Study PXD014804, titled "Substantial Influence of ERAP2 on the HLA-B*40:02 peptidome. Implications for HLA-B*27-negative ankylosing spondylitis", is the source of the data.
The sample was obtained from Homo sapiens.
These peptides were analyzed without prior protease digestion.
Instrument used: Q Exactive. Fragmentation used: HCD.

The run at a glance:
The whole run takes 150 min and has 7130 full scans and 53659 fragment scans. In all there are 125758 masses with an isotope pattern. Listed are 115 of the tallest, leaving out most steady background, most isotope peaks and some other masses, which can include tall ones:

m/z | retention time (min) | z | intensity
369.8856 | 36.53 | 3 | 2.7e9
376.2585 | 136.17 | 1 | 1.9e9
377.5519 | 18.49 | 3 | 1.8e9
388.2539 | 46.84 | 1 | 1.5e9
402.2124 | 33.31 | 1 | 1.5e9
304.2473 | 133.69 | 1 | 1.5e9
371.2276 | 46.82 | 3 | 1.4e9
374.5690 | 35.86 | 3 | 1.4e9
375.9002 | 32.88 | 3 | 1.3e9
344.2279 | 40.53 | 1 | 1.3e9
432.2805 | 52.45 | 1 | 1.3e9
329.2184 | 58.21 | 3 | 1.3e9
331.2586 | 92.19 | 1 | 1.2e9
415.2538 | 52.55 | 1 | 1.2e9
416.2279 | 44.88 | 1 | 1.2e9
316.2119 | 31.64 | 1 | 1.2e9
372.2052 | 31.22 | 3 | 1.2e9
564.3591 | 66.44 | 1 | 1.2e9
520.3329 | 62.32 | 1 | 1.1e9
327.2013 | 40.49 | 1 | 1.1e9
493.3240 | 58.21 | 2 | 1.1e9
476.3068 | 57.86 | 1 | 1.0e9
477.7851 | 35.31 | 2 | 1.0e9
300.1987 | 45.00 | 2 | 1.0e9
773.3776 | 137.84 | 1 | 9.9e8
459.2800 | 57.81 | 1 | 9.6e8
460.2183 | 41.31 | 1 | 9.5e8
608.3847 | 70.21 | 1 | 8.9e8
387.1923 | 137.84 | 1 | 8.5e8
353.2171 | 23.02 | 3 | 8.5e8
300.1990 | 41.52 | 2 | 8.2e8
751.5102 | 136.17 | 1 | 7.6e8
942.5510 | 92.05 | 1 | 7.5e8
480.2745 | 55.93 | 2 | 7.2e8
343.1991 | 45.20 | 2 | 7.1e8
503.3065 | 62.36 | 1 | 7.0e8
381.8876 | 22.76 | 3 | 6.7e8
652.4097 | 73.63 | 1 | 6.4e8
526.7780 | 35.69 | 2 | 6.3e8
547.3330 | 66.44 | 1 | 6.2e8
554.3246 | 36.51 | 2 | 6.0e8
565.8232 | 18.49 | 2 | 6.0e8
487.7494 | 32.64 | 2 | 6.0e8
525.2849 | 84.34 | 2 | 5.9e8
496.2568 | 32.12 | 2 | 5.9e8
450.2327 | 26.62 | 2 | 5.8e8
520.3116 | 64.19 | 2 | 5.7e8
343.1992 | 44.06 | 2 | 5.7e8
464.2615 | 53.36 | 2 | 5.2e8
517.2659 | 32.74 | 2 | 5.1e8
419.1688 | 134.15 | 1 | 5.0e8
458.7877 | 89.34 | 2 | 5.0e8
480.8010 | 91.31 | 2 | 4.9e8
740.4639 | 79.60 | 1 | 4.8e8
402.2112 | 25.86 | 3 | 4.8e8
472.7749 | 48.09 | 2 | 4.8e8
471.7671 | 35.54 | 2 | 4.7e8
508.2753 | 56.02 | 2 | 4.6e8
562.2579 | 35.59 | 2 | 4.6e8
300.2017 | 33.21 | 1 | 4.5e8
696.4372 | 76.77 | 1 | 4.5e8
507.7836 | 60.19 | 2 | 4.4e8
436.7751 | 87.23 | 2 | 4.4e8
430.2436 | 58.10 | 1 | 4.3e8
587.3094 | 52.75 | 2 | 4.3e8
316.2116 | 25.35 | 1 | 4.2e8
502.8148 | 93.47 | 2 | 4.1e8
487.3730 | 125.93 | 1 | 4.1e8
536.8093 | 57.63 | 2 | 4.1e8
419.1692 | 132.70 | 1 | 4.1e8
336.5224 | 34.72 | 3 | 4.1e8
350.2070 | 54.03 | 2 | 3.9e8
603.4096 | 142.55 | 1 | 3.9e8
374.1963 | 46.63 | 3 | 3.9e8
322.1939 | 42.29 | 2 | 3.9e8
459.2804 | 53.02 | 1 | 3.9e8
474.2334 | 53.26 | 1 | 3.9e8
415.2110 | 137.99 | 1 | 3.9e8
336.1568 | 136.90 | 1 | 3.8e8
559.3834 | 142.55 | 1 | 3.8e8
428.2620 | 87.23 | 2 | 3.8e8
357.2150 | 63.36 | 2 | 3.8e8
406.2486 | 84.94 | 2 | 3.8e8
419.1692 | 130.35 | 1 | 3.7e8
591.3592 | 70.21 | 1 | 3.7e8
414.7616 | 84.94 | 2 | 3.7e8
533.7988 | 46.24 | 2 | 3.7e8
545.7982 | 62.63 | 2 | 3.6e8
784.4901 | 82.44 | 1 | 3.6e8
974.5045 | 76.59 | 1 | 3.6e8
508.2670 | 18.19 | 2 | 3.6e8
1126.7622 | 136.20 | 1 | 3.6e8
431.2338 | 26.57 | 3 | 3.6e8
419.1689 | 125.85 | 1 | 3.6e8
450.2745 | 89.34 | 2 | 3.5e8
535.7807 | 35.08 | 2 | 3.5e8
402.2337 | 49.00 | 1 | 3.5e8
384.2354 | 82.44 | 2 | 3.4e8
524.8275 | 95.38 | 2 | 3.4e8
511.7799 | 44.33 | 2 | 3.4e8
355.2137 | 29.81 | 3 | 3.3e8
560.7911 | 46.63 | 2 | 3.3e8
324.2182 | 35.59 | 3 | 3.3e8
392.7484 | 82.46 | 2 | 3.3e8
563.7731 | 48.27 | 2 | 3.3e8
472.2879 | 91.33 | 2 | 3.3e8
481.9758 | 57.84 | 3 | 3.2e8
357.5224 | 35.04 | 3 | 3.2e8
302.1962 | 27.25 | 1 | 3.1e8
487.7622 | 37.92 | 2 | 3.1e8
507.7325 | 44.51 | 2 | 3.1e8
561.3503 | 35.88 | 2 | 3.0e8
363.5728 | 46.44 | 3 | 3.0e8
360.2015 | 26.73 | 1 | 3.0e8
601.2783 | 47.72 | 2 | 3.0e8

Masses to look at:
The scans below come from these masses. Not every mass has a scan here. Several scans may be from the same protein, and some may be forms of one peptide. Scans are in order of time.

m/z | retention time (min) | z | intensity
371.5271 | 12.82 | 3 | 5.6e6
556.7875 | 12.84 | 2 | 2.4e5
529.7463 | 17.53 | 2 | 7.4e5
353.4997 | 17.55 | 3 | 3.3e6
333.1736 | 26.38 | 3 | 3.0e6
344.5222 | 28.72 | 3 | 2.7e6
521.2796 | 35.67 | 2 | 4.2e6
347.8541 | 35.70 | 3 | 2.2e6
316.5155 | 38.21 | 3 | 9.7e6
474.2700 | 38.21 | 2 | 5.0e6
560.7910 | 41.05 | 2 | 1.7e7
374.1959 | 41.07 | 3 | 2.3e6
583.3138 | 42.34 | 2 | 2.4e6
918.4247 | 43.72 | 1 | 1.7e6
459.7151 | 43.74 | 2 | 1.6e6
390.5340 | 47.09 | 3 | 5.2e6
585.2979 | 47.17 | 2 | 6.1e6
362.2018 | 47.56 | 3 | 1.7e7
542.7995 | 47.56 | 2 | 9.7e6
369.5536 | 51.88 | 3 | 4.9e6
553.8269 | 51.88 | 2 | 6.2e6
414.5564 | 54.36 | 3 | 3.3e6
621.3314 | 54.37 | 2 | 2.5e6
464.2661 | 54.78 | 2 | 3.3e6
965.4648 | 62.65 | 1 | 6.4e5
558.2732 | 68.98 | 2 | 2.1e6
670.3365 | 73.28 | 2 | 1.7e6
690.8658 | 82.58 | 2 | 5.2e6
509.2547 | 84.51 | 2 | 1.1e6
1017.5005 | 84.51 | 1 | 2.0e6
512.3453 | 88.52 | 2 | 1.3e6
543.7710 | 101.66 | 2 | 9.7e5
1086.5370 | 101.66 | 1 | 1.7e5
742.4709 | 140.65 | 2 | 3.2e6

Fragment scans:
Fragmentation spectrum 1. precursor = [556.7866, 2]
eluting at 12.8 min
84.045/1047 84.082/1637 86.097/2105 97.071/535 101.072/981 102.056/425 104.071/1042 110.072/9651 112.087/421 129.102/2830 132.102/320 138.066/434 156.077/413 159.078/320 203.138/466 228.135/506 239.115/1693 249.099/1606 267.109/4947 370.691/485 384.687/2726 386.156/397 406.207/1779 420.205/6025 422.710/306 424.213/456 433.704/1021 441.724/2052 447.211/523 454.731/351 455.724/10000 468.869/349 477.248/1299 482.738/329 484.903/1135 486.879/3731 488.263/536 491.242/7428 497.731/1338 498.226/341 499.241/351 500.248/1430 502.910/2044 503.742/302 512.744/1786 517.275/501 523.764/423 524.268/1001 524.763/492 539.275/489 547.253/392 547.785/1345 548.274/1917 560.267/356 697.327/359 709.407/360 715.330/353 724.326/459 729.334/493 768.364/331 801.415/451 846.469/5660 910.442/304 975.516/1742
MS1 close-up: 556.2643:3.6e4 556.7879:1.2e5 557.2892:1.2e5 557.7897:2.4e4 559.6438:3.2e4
Assigned peaks:
- immonium E-H2O, 84.045
- immonium L/I, 86.097
- immonium E, 102.056
- immonium H, 110.072
- immonium R-NH3, 112.087
- y1, 132.102
- y2, 203.138
- a2, 239.115
- b2-H2O, 249.099
- b2, 267.109
- b6 2+, 384.687
- b3-H2O, 386.156
- b7 2+, 420.205
- b8-NH3 2+, 447.211
- b8 2+, 455.724
- y9 2+, 488.263
- b9 2+, 491.242
- precursor-H2O 2+, 547.785
- precursor-NH3 2+, 548.274
- b4, 560.267
- b5, 697.327
- y7, 709.407
- b6, 768.364
- y8, 846.469
- b8, 910.442
- y9, 975.516
Proposed peptide: HEHRHAAAAL (prob. 90%)
Protein: Cytotoxic granule associated RNA binding protein TIA1 (TIA1, P31483)

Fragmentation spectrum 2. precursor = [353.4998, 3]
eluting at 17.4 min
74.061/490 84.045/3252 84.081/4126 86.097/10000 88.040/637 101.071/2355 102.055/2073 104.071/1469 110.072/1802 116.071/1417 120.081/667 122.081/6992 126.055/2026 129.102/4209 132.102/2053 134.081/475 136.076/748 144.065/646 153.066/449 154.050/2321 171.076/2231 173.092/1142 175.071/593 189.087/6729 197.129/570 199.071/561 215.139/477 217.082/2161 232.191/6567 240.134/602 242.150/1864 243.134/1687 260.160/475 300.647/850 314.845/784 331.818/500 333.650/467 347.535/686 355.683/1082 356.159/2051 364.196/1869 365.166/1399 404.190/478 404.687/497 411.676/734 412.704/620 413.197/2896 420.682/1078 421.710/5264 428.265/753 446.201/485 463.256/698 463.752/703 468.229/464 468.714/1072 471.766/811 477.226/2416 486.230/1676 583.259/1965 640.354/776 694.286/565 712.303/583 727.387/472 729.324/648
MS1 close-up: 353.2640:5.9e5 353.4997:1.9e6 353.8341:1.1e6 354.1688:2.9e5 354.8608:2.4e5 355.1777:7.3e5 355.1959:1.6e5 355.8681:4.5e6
Assigned peaks:
- immonium E-H2O, 84.045
- immonium L/I, 86.097
- immonium D, 88.040
- immonium Q, 101.071
- immonium E, 102.055
- immonium H, 110.072
- y1, 132.102
- a2, 189.087
- b2-H2O, 199.071
- b2, 217.082
- y2-H2O, 242.150
- y2-NH3, 243.134
- y2, 260.160
- y6-NH3 2+, 355.683
- y6 2+, 364.196
- y7-H2O 2+, 412.704
- y7-NH3 2+, 413.197
- y7 2+, 421.710
- int DSSR, 446.201
- int SSRH, 468.229
- y8-H2O 2+, 477.226
- y8 2+, 486.230
- y5, 640.354
- y6, 727.387
Proposed peptide: SEDSSRHQL (prob. 99%)
Protein: Protein Mis18-alpha (MIS18A, Q9NYP9)

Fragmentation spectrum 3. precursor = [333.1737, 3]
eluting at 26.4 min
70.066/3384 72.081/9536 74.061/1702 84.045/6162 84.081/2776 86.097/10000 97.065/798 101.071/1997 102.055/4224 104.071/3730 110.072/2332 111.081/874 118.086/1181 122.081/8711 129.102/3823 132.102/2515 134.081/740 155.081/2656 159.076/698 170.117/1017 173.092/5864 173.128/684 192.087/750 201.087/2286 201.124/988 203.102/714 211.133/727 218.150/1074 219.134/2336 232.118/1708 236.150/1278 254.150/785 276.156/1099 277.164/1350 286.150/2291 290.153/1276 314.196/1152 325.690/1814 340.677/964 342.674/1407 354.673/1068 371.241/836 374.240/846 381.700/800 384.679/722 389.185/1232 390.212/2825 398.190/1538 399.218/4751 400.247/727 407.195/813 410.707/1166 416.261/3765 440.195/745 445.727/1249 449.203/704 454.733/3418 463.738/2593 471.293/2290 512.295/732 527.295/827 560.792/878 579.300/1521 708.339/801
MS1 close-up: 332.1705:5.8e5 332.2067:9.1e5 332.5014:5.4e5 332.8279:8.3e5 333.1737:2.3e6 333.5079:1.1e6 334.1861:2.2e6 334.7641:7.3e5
Assigned peaks:
- immonium V, 72.081
- immonium E-H2O, 84.045
- immonium L/I, 86.097
- immonium E, 102.055
- immonium H, 110.072
- y1, 132.102
- a2, 173.092
- b2, 201.087
- y2-H2O, 201.124
- y2, 219.134
- y7-H2O 2+, 390.212
- y7 2+, 399.218
- y8-H2O 2+, 454.733
- y8 2+, 463.738
- b5, 527.295
Proposed peptide: AEAVRDHSL (prob. 99%)
Protein: Apoptotic protease-activating factor 1 (APAF1, O14727)

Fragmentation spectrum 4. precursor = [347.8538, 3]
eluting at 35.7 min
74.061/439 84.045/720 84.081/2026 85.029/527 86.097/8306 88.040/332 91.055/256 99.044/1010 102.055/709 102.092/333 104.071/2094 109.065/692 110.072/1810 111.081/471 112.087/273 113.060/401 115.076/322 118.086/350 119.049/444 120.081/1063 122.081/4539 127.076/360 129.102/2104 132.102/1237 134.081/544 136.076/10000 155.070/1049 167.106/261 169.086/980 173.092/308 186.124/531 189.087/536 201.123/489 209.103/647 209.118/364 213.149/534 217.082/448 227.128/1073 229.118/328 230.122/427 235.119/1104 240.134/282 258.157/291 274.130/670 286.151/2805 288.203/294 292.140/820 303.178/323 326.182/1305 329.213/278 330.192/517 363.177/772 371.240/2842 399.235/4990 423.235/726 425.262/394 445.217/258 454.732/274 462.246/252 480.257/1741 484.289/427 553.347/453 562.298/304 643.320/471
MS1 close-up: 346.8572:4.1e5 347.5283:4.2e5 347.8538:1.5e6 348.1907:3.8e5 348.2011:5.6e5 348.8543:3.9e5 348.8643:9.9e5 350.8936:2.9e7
Assigned peaks:
- immonium E-H2O, 84.045
- immonium L/I, 86.097
- immonium E, 102.055
- immonium H, 110.072
- immonium R-NH3, 112.087
- y1, 118.086
- immonium Y, 136.076
- int HA, 209.103
- int PH, 235.119
- a2, 258.157
- b2, 286.151
- int GPH, 292.140
- y3, 326.182
- int GPHA, 363.177
- a3, 371.240
- b3, 399.235
- y4, 423.235
- y5, 480.257
- b4, 562.298
- y6, 643.320
Proposed peptide: REIYGPHAV (prob. 99%)
Protein: Protein mono-ADP-ribosyltransferase PARP8 (PARP8, Q8N3A8)

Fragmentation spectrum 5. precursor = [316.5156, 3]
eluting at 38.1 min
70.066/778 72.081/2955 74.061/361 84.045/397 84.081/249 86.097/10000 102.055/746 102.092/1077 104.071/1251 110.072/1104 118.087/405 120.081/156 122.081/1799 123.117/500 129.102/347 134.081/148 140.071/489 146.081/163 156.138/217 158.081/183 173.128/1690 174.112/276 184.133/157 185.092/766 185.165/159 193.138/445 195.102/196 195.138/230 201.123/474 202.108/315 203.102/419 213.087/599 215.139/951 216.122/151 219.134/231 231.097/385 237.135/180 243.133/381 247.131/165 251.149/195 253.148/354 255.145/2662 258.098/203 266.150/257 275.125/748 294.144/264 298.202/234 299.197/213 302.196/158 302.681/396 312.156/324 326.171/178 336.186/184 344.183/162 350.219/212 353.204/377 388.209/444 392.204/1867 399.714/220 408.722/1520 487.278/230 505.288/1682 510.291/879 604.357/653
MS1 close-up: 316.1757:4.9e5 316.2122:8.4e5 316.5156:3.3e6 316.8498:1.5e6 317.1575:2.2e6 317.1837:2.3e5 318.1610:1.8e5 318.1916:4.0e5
Assigned peaks:
- immonium V, 72.081
- immonium T, 74.061
- immonium E-H2O, 84.045
- immonium L/I, 86.097
- immonium E, 102.055
- immonium H, 110.072
- y1, 118.087
- int TV-CO, 173.128
- int TV, 201.123
- int ET-CO, 203.102
- int ET-H2O, 213.087
- a2, 215.139
- int ET, 231.097
- y2-H2O, 237.135
- b2, 243.133
- int HH-CO, 247.131
- int IH, 251.149
- y4 2+, 253.148
- y2, 255.145
- int HH, 275.125
- y5 2+, 302.681
- b3-H2O, 326.171
- b3, 344.183
- int VIH, 350.219
- y6 2+, 353.204
- int IHH, 388.209
- y3, 392.204
- y7-H2O 2+, 408.722
- y4-H2O, 487.278
- y4, 505.288
- y5, 604.357
Proposed peptide: LETVIHHV (prob. 99%)
Protein: Phospholipase ABHD3 (ABHD3, Q8WU67)

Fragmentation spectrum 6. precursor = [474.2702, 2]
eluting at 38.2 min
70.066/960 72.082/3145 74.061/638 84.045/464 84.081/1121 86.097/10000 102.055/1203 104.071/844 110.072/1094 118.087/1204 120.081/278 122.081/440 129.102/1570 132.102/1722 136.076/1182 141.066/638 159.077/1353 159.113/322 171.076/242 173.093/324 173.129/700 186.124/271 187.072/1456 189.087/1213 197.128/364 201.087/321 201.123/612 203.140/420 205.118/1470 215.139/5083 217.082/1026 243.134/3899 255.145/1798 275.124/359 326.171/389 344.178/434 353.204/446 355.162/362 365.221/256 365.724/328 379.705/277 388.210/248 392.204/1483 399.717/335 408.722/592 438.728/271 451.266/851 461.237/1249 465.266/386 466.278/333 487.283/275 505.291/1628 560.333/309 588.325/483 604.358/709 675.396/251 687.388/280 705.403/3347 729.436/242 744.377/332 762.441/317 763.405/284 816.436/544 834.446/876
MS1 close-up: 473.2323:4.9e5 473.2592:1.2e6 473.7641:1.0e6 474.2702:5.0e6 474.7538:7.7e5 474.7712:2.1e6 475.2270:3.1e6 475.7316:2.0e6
Same neutral mass as scan 5, in a different charge state and at about the same time. The peaks in common include that scan's b2, b3, y1, y2, y3, y4, y5 and y6 2+.
Assigned peaks:
- immonium V, 72.082
- immonium T, 74.061
- immonium E-H2O, 84.045
- immonium L/I, 86.097
- immonium E, 102.055
- immonium H, 110.072
- y1, 118.087
- int TV-CO, 173.129
- int TV, 201.123
- a2, 215.139
- b2, 243.134
- y2, 255.145
- int HH, 275.124
- b3-H2O, 326.171
- b3, 344.178
- y6 2+, 353.204
- int IHH, 388.210
- y3, 392.204
- y7-H2O 2+, 408.722
- int TVIH, 451.266
- precursor-H2O 2+, 465.266
- y4, 505.291
- y5, 604.358
- y6-H2O, 687.388
- y6, 705.403
- y7-H2O, 816.436
- y7, 834.446
Proposed peptide: LETVIHHV (prob. 99%)
Protein: Phospholipase ABHD3 (ABHD3, Q8WU67)

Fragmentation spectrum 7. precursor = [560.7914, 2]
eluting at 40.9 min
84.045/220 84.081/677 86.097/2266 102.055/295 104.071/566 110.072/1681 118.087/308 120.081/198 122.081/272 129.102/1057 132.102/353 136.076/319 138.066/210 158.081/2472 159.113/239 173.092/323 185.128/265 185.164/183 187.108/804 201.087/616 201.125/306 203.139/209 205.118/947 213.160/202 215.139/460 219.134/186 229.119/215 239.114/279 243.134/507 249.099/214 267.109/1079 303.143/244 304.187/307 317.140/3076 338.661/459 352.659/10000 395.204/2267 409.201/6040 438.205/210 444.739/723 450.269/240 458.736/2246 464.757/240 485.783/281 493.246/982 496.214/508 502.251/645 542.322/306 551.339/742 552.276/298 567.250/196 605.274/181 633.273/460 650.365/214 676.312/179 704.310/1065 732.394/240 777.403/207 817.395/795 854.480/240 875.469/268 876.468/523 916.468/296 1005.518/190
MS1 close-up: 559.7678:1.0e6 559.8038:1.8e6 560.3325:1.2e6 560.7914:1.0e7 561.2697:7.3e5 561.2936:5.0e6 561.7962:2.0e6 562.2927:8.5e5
Assigned peaks:
- immonium E-H2O, 84.045
- immonium L/I, 86.097
- immonium E, 102.055
- immonium H, 110.072
- y1, 118.087
- int AI, 185.128
- int IV-CO, 185.164
- y2-H2O, 187.108
- y2, 205.118
- int IV, 213.160
- a2, 239.114
- b2-H2O, 249.099
- b2, 267.109
- y3, 304.187
- b6 2+, 317.140
- b7 2+, 352.659
- b8 2+, 409.201
- b9 2+, 458.736
- b10-H2O 2+, 493.246
- b5, 496.214
- b10 2+, 502.251
- precursor-NH3 2+, 552.276
- b6, 633.273
- a7, 676.312
- b7, 704.310
- b8, 817.395
- y9, 854.480
- b9, 916.468
Proposed peptide: HESAAHAIVSV (prob. 99%)
Protein: Cytotoxic granule associated RNA binding protein TIA1 (TIA1, P31483) (or a close relative)

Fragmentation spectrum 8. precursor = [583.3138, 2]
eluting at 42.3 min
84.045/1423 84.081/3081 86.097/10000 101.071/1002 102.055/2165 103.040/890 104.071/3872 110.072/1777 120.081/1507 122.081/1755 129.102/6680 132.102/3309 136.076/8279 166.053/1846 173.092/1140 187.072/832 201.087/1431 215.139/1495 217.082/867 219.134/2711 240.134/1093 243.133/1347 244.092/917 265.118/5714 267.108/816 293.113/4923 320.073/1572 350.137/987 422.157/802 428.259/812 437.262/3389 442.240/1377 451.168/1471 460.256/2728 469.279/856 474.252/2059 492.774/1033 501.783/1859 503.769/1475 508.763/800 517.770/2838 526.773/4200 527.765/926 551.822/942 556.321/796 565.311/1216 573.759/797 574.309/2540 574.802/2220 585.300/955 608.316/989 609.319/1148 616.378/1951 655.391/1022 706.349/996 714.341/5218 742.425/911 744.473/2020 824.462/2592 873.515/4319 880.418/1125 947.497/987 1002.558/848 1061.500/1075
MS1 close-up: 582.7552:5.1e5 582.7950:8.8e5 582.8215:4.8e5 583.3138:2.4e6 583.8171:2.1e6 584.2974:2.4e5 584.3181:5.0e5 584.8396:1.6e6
Assigned peaks:
- immonium E-H2O, 84.045
- immonium K-NH3, 84.081
- immonium L/I, 86.097
- immonium Q, 101.071
- immonium E, 102.055
- y1, 132.102
- immonium Y, 136.076
- y2, 219.134
- a2, 265.118
- b2, 293.113
- b3, 422.157
- y7-H2O 2+, 428.259
- y7 2+, 437.262
- b7 2+, 474.252
- y8-H2O 2+, 492.774
- y8 2+, 501.783
- b8-H2O 2+, 508.763
- b8 2+, 517.770
- precursor-H2O 2+, 574.309
- precursor-NH3 2+, 574.802
- y5, 616.378
- b5, 706.349
- y6, 744.473
- y7, 873.515
- b7, 947.497
- y8, 1002.558
Proposed peptide: YEEKRQLSL (prob. 99%)
Protein: Bromodomain-containing protein 4 (BRD4, O60885)

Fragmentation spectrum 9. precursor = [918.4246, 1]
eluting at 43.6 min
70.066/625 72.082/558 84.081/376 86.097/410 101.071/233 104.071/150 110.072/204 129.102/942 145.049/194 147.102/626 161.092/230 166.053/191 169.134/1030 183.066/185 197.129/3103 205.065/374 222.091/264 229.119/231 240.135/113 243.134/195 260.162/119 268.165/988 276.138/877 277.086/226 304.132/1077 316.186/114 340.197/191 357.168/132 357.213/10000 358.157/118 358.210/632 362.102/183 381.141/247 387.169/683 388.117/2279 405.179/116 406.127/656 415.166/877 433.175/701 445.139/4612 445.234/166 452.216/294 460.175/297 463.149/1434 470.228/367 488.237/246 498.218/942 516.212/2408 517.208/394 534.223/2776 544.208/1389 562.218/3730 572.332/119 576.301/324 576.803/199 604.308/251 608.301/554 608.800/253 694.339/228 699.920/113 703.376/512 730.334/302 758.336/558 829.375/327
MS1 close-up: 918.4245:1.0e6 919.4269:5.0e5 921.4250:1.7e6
Assigned peaks:
- immonium P, 70.066
- immonium V, 72.082
- y2, 161.092
- int VP-CO, 169.134
- int VP, 197.129
- int M[Oxidation]G, 205.065
- y3, 260.162
- int PVA, 268.165
- int EM[Oxidation], 277.086
- int M[Oxidation]GV, 304.132
- y4, 357.213
- b3, 406.127
- int EM[Oxidation]GV, 433.175
- b4-H2O, 445.139
- b4, 463.149
- b5-CH4SO, 498.218
- a5, 534.223
- b5-H2O, 544.208
- b5, 562.218
- b7-CH4SO, 694.339
- b7, 758.336
- b8, 829.375
Proposed peptide: EEM[Oxidation]GVPVAA (prob. 99%)
Protein: HAUS augmin-like complex subunit 5 (HAUS5, O94927)

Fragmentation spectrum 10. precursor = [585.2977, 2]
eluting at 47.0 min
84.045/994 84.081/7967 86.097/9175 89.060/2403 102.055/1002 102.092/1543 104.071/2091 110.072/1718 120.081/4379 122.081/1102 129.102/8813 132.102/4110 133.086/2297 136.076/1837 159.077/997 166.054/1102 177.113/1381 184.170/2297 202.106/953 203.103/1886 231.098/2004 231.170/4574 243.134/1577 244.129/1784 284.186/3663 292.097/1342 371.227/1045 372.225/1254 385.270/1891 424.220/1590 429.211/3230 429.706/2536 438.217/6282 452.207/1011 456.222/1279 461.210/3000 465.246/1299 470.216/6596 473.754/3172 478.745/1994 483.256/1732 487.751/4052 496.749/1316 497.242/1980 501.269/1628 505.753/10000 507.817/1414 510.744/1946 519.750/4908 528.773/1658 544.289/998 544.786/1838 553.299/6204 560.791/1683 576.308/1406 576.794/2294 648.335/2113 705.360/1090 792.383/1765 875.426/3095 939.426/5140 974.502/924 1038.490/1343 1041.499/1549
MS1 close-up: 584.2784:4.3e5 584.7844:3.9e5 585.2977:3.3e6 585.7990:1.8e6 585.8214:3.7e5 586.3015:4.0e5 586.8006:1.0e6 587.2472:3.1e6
Assigned peaks:
- immonium E-H2O, 84.045
- immonium K-NH3, 84.081
- immonium L/I, 86.097
- immonium E, 102.055
- immonium F, 120.081
- y1, 132.102
- y2, 231.170
- b2, 244.129
- int GSM[Oxidation], 292.097
- b3, 372.225
- b8-H2O 2+, 461.210
- y4, 465.246
- b8 2+, 470.216
- b4-H2O, 483.256
- b4, 501.269
- b9-H2O 2+, 510.744
- b9 2+, 519.750
- precursor-CH4SO 2+, 553.299
- precursor-NH3 2+, 576.794
- b5, 648.335
- b6, 705.360
- b7, 792.383
- b8-CH4SO, 875.426
- b8, 939.426
- b9-CH4SO, 974.502
- b9, 1038.490
- y9, 1041.499
Proposed peptide: KDKEFGSM[Oxidation]VL (prob. 99%)
Protein: Replication factor C subunit 5 (RFC5, P40937)

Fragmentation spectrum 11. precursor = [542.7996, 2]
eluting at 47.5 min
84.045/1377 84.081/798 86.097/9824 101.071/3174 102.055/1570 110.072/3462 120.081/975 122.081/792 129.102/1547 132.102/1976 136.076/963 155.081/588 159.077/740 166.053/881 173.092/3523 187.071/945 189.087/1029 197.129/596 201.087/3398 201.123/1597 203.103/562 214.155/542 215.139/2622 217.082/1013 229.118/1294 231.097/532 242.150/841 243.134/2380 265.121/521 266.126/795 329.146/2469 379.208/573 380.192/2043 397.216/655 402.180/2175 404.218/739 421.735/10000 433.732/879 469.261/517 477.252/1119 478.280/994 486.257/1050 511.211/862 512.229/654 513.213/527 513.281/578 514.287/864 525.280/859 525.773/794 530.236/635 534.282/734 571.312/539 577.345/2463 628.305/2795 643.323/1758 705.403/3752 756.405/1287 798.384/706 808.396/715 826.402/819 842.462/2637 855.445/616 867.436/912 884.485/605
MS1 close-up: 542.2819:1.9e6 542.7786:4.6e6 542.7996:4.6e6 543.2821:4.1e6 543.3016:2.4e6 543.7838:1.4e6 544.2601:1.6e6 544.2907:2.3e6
Assigned peaks:
- immonium E-H2O, 84.045
- immonium L/I, 86.097
- immonium Q, 101.071
- immonium E, 102.055
- immonium H, 110.072
- immonium F, 120.081
- a2, 215.139
- b2, 243.134
- int HQ, 266.126
- b3, 380.192
- y7 2+, 421.735
- y8-H2O 2+, 477.252
- y4, 478.280
- y8 2+, 486.257
- precursor-NH3 2+, 534.282
- y5, 577.345
- y6, 705.403
- y7, 842.462
Proposed peptide: LEHQVRVGF (prob. 98%)
Protein: Phospholipase ABHD3 (ABHD3, Q8WU67)
Likely co-fragmented peptide: AEQILQHM[Oxidation]V, 2+, precursor 542.78. Ions: b2 201.087, y2 265.121, b3 329.146, y3 402.180, y4 530.236, y5 643.323, y6 756.405

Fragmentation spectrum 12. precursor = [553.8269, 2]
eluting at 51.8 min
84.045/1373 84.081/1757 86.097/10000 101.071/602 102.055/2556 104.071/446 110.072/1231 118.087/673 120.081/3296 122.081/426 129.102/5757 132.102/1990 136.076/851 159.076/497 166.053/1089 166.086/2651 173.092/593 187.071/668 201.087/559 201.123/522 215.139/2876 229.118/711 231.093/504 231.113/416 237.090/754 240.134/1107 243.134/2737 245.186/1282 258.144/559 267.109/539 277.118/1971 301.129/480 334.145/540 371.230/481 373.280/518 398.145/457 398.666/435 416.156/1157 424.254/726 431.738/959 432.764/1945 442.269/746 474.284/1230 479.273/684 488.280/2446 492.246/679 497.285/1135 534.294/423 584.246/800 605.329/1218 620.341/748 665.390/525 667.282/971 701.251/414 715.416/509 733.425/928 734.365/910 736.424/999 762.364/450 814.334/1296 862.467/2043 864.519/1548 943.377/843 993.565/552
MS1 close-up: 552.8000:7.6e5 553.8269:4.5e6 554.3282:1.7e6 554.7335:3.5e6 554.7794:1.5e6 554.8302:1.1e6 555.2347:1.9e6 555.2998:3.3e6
Assigned peaks:
- immonium E-H2O, 84.045
- immonium K-NH3, 84.081
- immonium L/I, 86.097
- immonium E, 102.055
- y1, 132.102
- immonium Y, 136.076
- a2, 215.139
- int EK-H2O, 240.134
- b2, 243.134
- y2, 245.186
- int EK, 258.144
- b3, 371.230
- y3, 373.280
- b4-H2O, 424.254
- b7 2+, 431.738
- y7 2+, 432.764
- b4, 442.269
- b8-H2O 2+, 479.273
- b8 2+, 488.280
- int EKAY, 492.246
- y8 2+, 497.285
- int YEKI, 534.294
- b5, 605.329
- y5, 665.390
- y6, 736.424
- b7, 862.467
- y7, 864.519
- y8, 993.565
Proposed peptide: IEKAYEKIL (prob. 99%)
Protein: 26S proteasome non-ATPase regulatory subunit 8 (PSMD8, P48556)

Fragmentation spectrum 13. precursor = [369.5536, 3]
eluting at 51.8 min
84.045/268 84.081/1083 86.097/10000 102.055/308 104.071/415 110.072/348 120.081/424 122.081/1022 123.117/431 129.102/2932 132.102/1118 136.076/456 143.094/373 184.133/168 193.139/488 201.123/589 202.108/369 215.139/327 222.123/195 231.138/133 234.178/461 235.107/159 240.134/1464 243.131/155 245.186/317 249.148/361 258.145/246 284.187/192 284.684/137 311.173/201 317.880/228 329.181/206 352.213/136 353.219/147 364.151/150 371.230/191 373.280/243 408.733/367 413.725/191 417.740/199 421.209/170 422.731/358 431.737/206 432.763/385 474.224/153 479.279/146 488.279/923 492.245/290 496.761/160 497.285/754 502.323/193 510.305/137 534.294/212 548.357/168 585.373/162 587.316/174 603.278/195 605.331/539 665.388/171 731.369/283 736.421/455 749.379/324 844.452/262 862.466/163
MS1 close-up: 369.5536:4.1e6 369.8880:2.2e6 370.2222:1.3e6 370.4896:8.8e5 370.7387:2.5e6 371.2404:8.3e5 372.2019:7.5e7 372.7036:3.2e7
Same neutral mass as scan 12, at another charge and at about the same time. Recurring here: that scan's b8 2+, y1, y2, y3, y5, y6, y7 2+ and y8 2+.
Assigned peaks:
- immonium E-H2O, 84.045
- immonium K-NH3, 84.081
- immonium L/I, 86.097
- immonium E, 102.055
- y1, 132.102
- immonium Y, 136.076
- a2, 215.139
- int AY, 235.107
- int EK-H2O, 240.134
- b2, 243.131
- y2, 245.186
- int EK, 258.145
- int EKA-H2O, 311.173
- int EKA, 329.181
- b3-H2O, 353.219
- int AYE, 364.151
- b3, 371.230
- y3, 373.280
- int YEK, 421.209
- b7-H2O 2+, 422.731
- b7 2+, 431.737
- y7 2+, 432.763
- b8-H2O 2+, 479.279
- b8 2+, 488.279
- int EKAY, 492.245
- y8 2+, 497.285
- y4, 502.323
- int YEKI, 534.294
- b5-H2O, 587.316
- b5, 605.331
- y5, 665.388
- y6, 736.421
- b7-H2O, 844.452
- b7, 862.466
Proposed peptide: IEKAYEKIL (prob. 99%)
Protein: 26S proteasome non-ATPase regulatory subunit 8 (PSMD8, P48556)

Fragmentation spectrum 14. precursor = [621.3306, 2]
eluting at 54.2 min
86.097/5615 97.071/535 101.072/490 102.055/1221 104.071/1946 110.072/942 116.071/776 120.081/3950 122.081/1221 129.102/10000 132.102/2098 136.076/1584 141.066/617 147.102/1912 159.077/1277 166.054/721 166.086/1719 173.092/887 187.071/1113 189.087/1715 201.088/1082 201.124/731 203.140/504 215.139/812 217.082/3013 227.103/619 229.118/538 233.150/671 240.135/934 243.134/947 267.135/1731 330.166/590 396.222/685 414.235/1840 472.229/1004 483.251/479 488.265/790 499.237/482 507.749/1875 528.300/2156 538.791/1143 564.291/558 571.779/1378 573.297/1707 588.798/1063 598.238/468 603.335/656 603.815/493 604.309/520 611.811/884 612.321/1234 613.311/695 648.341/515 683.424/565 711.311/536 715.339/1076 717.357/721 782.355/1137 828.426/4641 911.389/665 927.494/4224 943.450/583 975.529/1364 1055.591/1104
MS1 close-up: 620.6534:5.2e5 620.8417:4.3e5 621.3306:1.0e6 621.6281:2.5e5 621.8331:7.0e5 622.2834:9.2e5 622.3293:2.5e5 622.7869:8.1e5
Assigned peaks:
- immonium L/I, 86.097
- immonium E, 102.055
- immonium F, 120.081
- immonium Y, 136.076
- a2, 159.077
- y1, 166.086
- b2, 187.071
- y2, 267.135
- b4-H2O, 396.222
- b4, 414.235
- b8 2+, 488.265
- y8 2+, 528.300
- b9 2+, 538.791
- precursor-H2O 2+, 612.321
- b6, 683.424
- y5, 715.339
- y6, 828.426
- y7, 927.494
- b8, 975.529
- y8, 1055.591
Proposed peptide: GEKVLRYETF (prob. 99%)
Protein: Protein UXT (UXT, Q9UBK9)

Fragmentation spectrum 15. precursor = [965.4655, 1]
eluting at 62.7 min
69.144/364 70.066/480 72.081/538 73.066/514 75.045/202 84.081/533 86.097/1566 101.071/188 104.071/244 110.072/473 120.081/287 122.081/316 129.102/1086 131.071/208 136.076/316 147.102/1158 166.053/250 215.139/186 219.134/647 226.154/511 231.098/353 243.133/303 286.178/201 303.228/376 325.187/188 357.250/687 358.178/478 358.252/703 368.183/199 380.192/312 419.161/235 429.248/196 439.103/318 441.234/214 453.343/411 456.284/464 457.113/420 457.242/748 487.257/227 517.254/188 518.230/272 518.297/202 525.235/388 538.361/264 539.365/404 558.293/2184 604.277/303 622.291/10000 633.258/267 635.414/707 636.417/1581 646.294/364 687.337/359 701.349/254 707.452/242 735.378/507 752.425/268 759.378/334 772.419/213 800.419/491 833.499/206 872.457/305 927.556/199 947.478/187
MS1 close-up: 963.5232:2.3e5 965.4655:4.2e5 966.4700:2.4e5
Assigned peaks:
- immonium P, 70.066
- immonium V, 72.081
- immonium L/I, 86.097
- immonium Y, 136.076
- y1, 166.053
- int EI-CO, 215.139
- b2, 231.098
- int EI, 243.133
- int PPY, 358.178
- b4, 441.234
- int PPYV, 457.242
- y4, 525.235
- y5-CH4SO, 558.293
- y5, 622.291
- b6, 701.349
- y6, 735.378
- a7, 772.419
- b7, 800.419
Proposed peptide: TEIPPYVM[Oxidation] (prob. 99%)
Protein: TM2 domain-containing protein 3 (TM2D3, Q9BRN9)

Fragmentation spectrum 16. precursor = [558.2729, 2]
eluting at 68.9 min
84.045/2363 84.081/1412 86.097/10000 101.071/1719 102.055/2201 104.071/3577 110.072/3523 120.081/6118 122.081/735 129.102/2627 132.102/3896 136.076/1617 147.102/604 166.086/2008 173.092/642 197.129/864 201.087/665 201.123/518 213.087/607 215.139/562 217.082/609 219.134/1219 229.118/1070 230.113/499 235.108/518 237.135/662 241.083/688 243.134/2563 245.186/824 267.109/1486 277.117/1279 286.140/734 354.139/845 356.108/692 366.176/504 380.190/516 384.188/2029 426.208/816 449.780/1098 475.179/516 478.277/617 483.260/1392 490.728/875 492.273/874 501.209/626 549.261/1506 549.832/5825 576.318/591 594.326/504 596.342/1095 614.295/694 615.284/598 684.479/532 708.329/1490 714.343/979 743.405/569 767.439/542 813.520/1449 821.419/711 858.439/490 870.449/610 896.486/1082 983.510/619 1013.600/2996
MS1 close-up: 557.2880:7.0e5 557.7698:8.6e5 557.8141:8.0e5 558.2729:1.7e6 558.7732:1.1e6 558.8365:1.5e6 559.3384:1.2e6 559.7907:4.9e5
Assigned peaks:
- immonium E-H2O, 84.045
- immonium L/I, 86.097
- a1, 101.071
- immonium E, 102.055
- immonium H, 110.072
- immonium F, 120.081
- y2-H2O, 229.118
- a2, 230.113
- b2-NH3, 241.083
- b3-NH3, 356.108
- y3-H2O, 366.176
- y3, 384.188
- b7-H2O 2+, 426.208
- y4, 483.260
- b8-H2O 2+, 490.728
- precursor-H2O 2+, 549.261
- y5, 596.342
- b5-H2O, 615.284
- b6-H2O, 714.343
- y6, 743.405
- y7, 858.439
Proposed peptide: QEDFLVHEV (prob. 99%)
Protein: TBC1 domain family member 10B (TBC1D10B, Q4KMP7)

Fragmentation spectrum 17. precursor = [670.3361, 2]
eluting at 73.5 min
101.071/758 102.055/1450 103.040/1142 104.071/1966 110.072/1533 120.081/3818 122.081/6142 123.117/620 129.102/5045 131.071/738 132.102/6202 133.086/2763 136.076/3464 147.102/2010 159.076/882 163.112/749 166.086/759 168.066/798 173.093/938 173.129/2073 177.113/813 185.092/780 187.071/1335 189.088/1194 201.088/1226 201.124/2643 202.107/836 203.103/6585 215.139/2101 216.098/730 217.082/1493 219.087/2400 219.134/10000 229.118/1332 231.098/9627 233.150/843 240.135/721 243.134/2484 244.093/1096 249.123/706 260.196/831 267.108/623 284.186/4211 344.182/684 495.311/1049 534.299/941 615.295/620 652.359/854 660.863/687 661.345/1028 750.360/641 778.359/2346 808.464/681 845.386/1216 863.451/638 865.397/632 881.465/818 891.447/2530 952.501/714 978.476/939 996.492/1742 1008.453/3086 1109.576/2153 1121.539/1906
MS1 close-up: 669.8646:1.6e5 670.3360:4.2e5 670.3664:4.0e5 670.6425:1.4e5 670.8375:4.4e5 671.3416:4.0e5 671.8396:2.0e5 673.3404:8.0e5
Assigned peaks:
- immonium E, 102.055
- y1, 132.102
- immonium Y, 136.076
- y2-H2O, 201.124
- a2, 203.103
- int EI-CO, 215.139
- y2, 219.134
- int ID, 229.118
- b2, 231.098
- int EI, 243.134
- b3, 344.182
- b7, 845.386
- y7-H2O, 863.451
- y7, 881.465
- y8-H2O, 978.476
- y8, 996.492
- b8, 1008.453
- y9, 1109.576
- b9, 1121.539
Proposed peptide: TEIDEKEYISL (prob. 99%)
Protein: Proteasome activator complex subunit 3 (PSME3, P61289)

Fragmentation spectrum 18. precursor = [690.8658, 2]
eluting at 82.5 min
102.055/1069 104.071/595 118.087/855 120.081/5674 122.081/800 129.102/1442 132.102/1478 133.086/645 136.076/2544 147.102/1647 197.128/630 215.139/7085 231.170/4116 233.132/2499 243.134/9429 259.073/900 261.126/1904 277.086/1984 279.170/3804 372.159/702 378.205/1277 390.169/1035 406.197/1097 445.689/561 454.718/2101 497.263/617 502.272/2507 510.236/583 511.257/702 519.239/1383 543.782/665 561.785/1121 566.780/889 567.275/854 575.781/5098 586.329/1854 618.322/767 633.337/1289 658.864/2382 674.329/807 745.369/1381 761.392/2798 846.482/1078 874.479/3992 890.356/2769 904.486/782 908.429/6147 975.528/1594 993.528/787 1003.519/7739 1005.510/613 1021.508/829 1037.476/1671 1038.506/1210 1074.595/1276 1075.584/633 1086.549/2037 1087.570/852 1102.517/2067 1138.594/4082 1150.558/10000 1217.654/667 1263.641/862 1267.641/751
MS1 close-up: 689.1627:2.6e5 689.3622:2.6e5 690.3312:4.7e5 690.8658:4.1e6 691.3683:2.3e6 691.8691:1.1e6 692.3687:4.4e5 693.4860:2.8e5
Assigned peaks:
- immonium E, 102.055
- y1, 118.087
- immonium Y, 136.076
- a2, 215.139
- y2, 231.170
- int M[Oxidation]I-CO, 233.132
- b2, 243.134
- int EM[Oxidation]-H2O, 259.073
- int M[Oxidation]I, 261.126
- int EM[Oxidation], 277.086
- int LEM[Oxidation]-H2O, 372.159
- y3, 378.205
- int LEM[Oxidation], 390.169
- b3, 406.197
- b9-H2O 2+, 566.780
- b9-NH3 2+, 567.275
- b9 2+, 575.781
- b5, 633.337
- precursor-CH4SO 2+, 658.864
- b6, 761.392
- a7, 846.482
- b7, 874.479
- y7, 904.486
- y8, 975.528
- b8, 1003.519
- y9-CH4SO, 1074.595
- y9, 1138.594
- b9, 1150.558
- b10, 1263.641
- y10, 1267.641
Proposed peptide: IEYARQLEM[Oxidation]IV (prob. 99%)
Protein: 26S proteasome non-ATPase regulatory subunit 8 (PSMD8, P48556)

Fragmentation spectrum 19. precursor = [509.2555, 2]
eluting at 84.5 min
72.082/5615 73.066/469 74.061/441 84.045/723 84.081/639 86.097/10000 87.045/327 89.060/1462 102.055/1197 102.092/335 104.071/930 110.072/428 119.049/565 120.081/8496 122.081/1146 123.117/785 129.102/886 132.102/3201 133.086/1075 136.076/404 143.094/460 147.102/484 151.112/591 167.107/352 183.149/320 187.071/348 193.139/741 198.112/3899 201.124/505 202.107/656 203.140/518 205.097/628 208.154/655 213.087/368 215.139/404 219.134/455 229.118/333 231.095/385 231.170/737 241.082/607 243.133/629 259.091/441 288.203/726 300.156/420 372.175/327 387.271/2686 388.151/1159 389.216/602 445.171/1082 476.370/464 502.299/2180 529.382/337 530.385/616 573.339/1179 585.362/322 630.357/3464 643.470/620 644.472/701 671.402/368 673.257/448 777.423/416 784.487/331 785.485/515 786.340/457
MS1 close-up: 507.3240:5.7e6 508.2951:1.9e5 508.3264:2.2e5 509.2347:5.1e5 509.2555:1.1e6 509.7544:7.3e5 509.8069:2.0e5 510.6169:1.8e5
Assigned peaks:
- immonium V, 72.082
- a1, 84.045
- immonium L/I, 86.097
- immonium E, 102.055
- immonium F, 120.081
- y1, 132.102
- int AD, 187.071
- int FG, 205.097
- a2, 213.087
- b2, 241.082
- y2, 288.203
- y3, 387.271
- b3, 388.151
- y7 2+, 389.216
- b4, 445.171
- y4, 502.299
- y5, 573.339
- y6, 630.357
- y7, 777.423
Proposed peptide: [Gln->pyro-Glu]-QEFGADVRL (prob. 99%)
Protein: Bromodomain-containing protein 4 (BRD4, O60885)

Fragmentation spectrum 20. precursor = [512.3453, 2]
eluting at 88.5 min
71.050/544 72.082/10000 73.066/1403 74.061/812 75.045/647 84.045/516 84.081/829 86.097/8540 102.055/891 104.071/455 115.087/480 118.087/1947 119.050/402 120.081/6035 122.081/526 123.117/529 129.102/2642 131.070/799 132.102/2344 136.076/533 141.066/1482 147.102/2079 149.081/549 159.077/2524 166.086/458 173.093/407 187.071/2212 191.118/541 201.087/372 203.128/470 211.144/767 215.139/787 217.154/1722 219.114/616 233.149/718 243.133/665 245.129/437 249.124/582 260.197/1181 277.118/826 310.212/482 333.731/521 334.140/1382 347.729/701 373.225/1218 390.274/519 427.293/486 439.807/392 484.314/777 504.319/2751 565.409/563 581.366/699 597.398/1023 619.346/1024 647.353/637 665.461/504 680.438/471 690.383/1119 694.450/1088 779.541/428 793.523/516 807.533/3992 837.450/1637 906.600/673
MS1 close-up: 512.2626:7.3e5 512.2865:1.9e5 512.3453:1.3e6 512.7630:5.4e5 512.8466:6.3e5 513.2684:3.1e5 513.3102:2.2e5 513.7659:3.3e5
Assigned peaks:
- immonium V, 72.082
- immonium E-H2O, 84.045
- immonium K-NH3, 84.081
- immonium L/I, 86.097
- immonium E, 102.055
- y1, 118.087
- a2, 215.139
- y2, 217.154
- b2, 243.133
- int PLV, 310.212
- b6 2+, 347.729
- y4, 427.293
- b4, 484.314
- b5, 597.398
- b6, 694.450
- a7, 779.541
- b7, 807.533
- b8, 906.600
Proposed peptide: LEKIIPLVV (prob. 99%)
Protein: Cullin-associated NEDD8-dissociated protein 1 (CAND1, Q86VP6)
Likely co-fragmented peptide: GEFADPFKL, 2+, precursor 512.26. Ions: y1 132.102, b2 187.071, y2 260.197, b3 334.140, y4 504.319, y5 619.346, y6 690.383, y7 837.450

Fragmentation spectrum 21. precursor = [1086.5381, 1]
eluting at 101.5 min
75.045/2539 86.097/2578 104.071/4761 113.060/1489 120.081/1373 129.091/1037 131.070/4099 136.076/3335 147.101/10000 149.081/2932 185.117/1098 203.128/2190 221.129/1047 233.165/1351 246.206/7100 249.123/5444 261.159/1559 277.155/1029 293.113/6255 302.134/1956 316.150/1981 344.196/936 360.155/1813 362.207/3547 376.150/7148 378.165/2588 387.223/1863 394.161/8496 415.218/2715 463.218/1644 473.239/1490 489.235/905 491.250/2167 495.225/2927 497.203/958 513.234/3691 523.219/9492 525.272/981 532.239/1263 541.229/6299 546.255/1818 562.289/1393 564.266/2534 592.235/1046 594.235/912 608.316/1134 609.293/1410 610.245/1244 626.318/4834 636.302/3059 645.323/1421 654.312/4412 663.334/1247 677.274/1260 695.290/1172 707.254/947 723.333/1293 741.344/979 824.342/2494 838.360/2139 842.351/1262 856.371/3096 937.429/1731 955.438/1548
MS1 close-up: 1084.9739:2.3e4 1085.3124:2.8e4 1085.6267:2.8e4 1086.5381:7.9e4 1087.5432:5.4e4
Assigned peaks:
- immonium L/I, 86.097
- immonium F, 120.081
- immonium Y, 136.076
- b2, 293.113
- int SDV, 302.134
- int ISD, 316.150
- int TFI-H2O, 344.196
- int ETF-H2O, 360.155
- int TFI, 362.207
- int ETF, 378.165
- b3, 394.161
- y4-H2O, 415.218
- int FISD, 463.218
- int ETFI, 491.250
- a4, 513.234
- b4-H2O, 523.219
- b4, 541.229
- a5, 626.318
- b5-H2O, 636.302
- b5, 654.312
- b6-H2O, 723.333
- b6, 741.344
- b7-H2O, 838.360
- b7, 856.371
- b8-H2O, 937.429
- b8, 955.438
Proposed peptide: YETFISDVL (prob. 99%)
Protein: Protein UXT (UXT, Q9UBK9)

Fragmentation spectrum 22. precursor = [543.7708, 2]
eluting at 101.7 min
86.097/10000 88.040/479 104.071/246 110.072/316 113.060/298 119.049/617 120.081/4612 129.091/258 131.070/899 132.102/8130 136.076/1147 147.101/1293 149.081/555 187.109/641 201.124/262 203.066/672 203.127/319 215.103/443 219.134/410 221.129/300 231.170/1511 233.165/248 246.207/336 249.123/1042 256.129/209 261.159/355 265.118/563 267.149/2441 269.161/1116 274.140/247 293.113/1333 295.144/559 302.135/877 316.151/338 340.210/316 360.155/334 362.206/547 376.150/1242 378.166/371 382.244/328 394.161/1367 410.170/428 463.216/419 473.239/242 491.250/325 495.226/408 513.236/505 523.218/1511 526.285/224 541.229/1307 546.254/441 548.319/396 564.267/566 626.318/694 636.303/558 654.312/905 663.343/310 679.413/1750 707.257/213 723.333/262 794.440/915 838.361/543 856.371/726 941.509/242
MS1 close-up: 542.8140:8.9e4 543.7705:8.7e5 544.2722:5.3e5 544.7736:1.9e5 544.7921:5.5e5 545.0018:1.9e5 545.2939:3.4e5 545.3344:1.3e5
The same neutral mass as scan 21, in a different charge state and at about the same time. The peaks in common include scan 21's b2, b3, b4, b5 and b7.
Assigned peaks:
- immonium L/I, 86.097
- immonium D, 88.040
- immonium F, 120.081
- y1, 132.102
- immonium Y, 136.076
- int DV-CO, 187.109
- int IS, 201.124
- int SD, 203.066
- int DV, 215.103
- int TF-CO, 221.129
- y2, 231.170
- int FI-CO, 233.165
- int TF, 249.123
- int FI, 261.159
- a2, 265.118
- b2, 293.113
- int SDV, 302.135
- int ISD, 316.151
- int ETF-H2O, 360.155
- int TFI, 362.206
- b3-H2O, 376.150
- int ETF, 378.166
- b3, 394.161
- int FISD, 463.216
- int ETFI, 491.250
- a4, 513.236
- b4-H2O, 523.218
- b4, 541.229
- a5, 626.318
- b5-H2O, 636.303
- b5, 654.312
- b6-H2O, 723.333
- b7-H2O, 838.361
- b7, 856.371
Proposed peptide: YETFISDVL (prob. 99%)
Protein: Protein UXT (UXT, Q9UBK9)

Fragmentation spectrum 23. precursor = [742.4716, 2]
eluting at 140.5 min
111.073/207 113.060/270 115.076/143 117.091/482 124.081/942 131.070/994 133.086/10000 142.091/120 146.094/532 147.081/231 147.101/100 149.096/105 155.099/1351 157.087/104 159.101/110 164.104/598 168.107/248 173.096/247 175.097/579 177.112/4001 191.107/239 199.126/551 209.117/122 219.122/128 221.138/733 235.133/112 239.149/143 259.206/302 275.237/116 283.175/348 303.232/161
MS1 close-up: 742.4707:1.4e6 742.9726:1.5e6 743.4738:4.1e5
Assigned peaks: no ion series assigned
Proposed peptide: unassigned

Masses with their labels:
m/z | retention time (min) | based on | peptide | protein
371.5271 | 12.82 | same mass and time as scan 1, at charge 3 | HEHRHAAAAL | TIA1
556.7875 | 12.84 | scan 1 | HEHRHAAAAL | TIA1
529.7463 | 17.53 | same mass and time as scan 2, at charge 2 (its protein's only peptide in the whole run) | SEDSSRHQL | MIS18A (rests on one peptide)
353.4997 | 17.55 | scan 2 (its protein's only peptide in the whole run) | SEDSSRHQL | MIS18A (rests on one peptide)
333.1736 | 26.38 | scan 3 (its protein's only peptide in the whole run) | AEAVRDHSL | APAF1 (rests on one peptide)
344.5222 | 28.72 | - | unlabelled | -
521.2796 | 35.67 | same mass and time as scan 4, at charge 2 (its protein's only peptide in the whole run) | REIYGPHAV | PARP8 (rests on one peptide)
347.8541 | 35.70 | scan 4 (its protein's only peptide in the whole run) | REIYGPHAV | PARP8 (rests on one peptide)
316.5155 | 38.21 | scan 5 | LETVIHHV | ABHD3
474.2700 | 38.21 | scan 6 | LETVIHHV | ABHD3
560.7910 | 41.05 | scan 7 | HESAAHAIVSV | TIA1 (or a close relative)
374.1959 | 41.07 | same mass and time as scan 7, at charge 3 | HESAAHAIVSV | TIA1 (or a close relative)
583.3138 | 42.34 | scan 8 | YEEKRQLSL | BRD4
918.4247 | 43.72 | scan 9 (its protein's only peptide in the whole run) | EEM[Oxidation]GVPVAA | HAUS5 (rests on one peptide)
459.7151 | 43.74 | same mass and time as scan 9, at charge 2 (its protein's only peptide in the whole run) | EEM[Oxidation]GVPVAA | HAUS5 (rests on one peptide)
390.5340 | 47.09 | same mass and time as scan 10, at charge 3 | KDKEFGSM[Oxidation]VL | RFC5
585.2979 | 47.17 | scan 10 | KDKEFGSM[Oxidation]VL | RFC5
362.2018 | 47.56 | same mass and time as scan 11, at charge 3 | LEHQVRVGF | ABHD3
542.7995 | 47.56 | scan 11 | LEHQVRVGF | ABHD3
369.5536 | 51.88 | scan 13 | IEKAYEKIL | PSMD8
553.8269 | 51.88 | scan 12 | IEKAYEKIL | PSMD8
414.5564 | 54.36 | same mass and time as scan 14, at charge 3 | GEKVLRYETF | UXT
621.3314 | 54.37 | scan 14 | GEKVLRYETF | UXT
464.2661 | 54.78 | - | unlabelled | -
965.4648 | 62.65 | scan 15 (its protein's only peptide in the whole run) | TEIPPYVM[Oxidation] | TM2D3 (rests on one peptide)
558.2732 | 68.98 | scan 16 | QEDFLVHEV | TBC1D10B
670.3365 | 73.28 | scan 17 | TEIDEKEYISL | PSME3
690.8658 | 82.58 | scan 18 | IEYARQLEM[Oxidation]IV | PSMD8
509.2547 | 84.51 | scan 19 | [Gln->pyro-Glu]-QEFGADVRL | BRD4
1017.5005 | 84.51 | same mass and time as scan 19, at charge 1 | [Gln->pyro-Glu]-QEFGADVRL | BRD4
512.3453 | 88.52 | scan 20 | LEKIIPLVV | CAND1
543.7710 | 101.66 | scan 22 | YETFISDVL | UXT
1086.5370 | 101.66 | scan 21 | YETFISDVL | UXT
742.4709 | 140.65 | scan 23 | unlabelled | -

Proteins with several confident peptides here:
- Scans 1 and 7: 2 peptides of Cytotoxic granule associated RNA binding protein TIA1 (TIA1, P31483). These scans cover residues 54-63 and 259-269 of its 386 residues. 1 of the peptides could also come from a close relative.
- Scans 5, 6 and 11: 2 peptides of Phospholipase ABHD3 (ABHD3, Q8WU67). These scans cover residues 19-27 and 198-205 of its 409 residues.
- Scans 8 and 19: 2 peptides of Bromodomain-containing protein 4 (BRD4, O60885). These scans cover residues 416-424 and 612-620 of its 1362 residues.
- Scans 12, 13 and 18: 2 peptides of 26S proteasome non-ATPase regulatory subunit 8 (PSMD8, P48556). These scans cover residues 275-283 and 340-350 of its 350 residues.
- Scans 14, 21 and 22: 2 peptides of Protein UXT (UXT, Q9UBK9). These scans cover residues 14-28 of its 157 residues.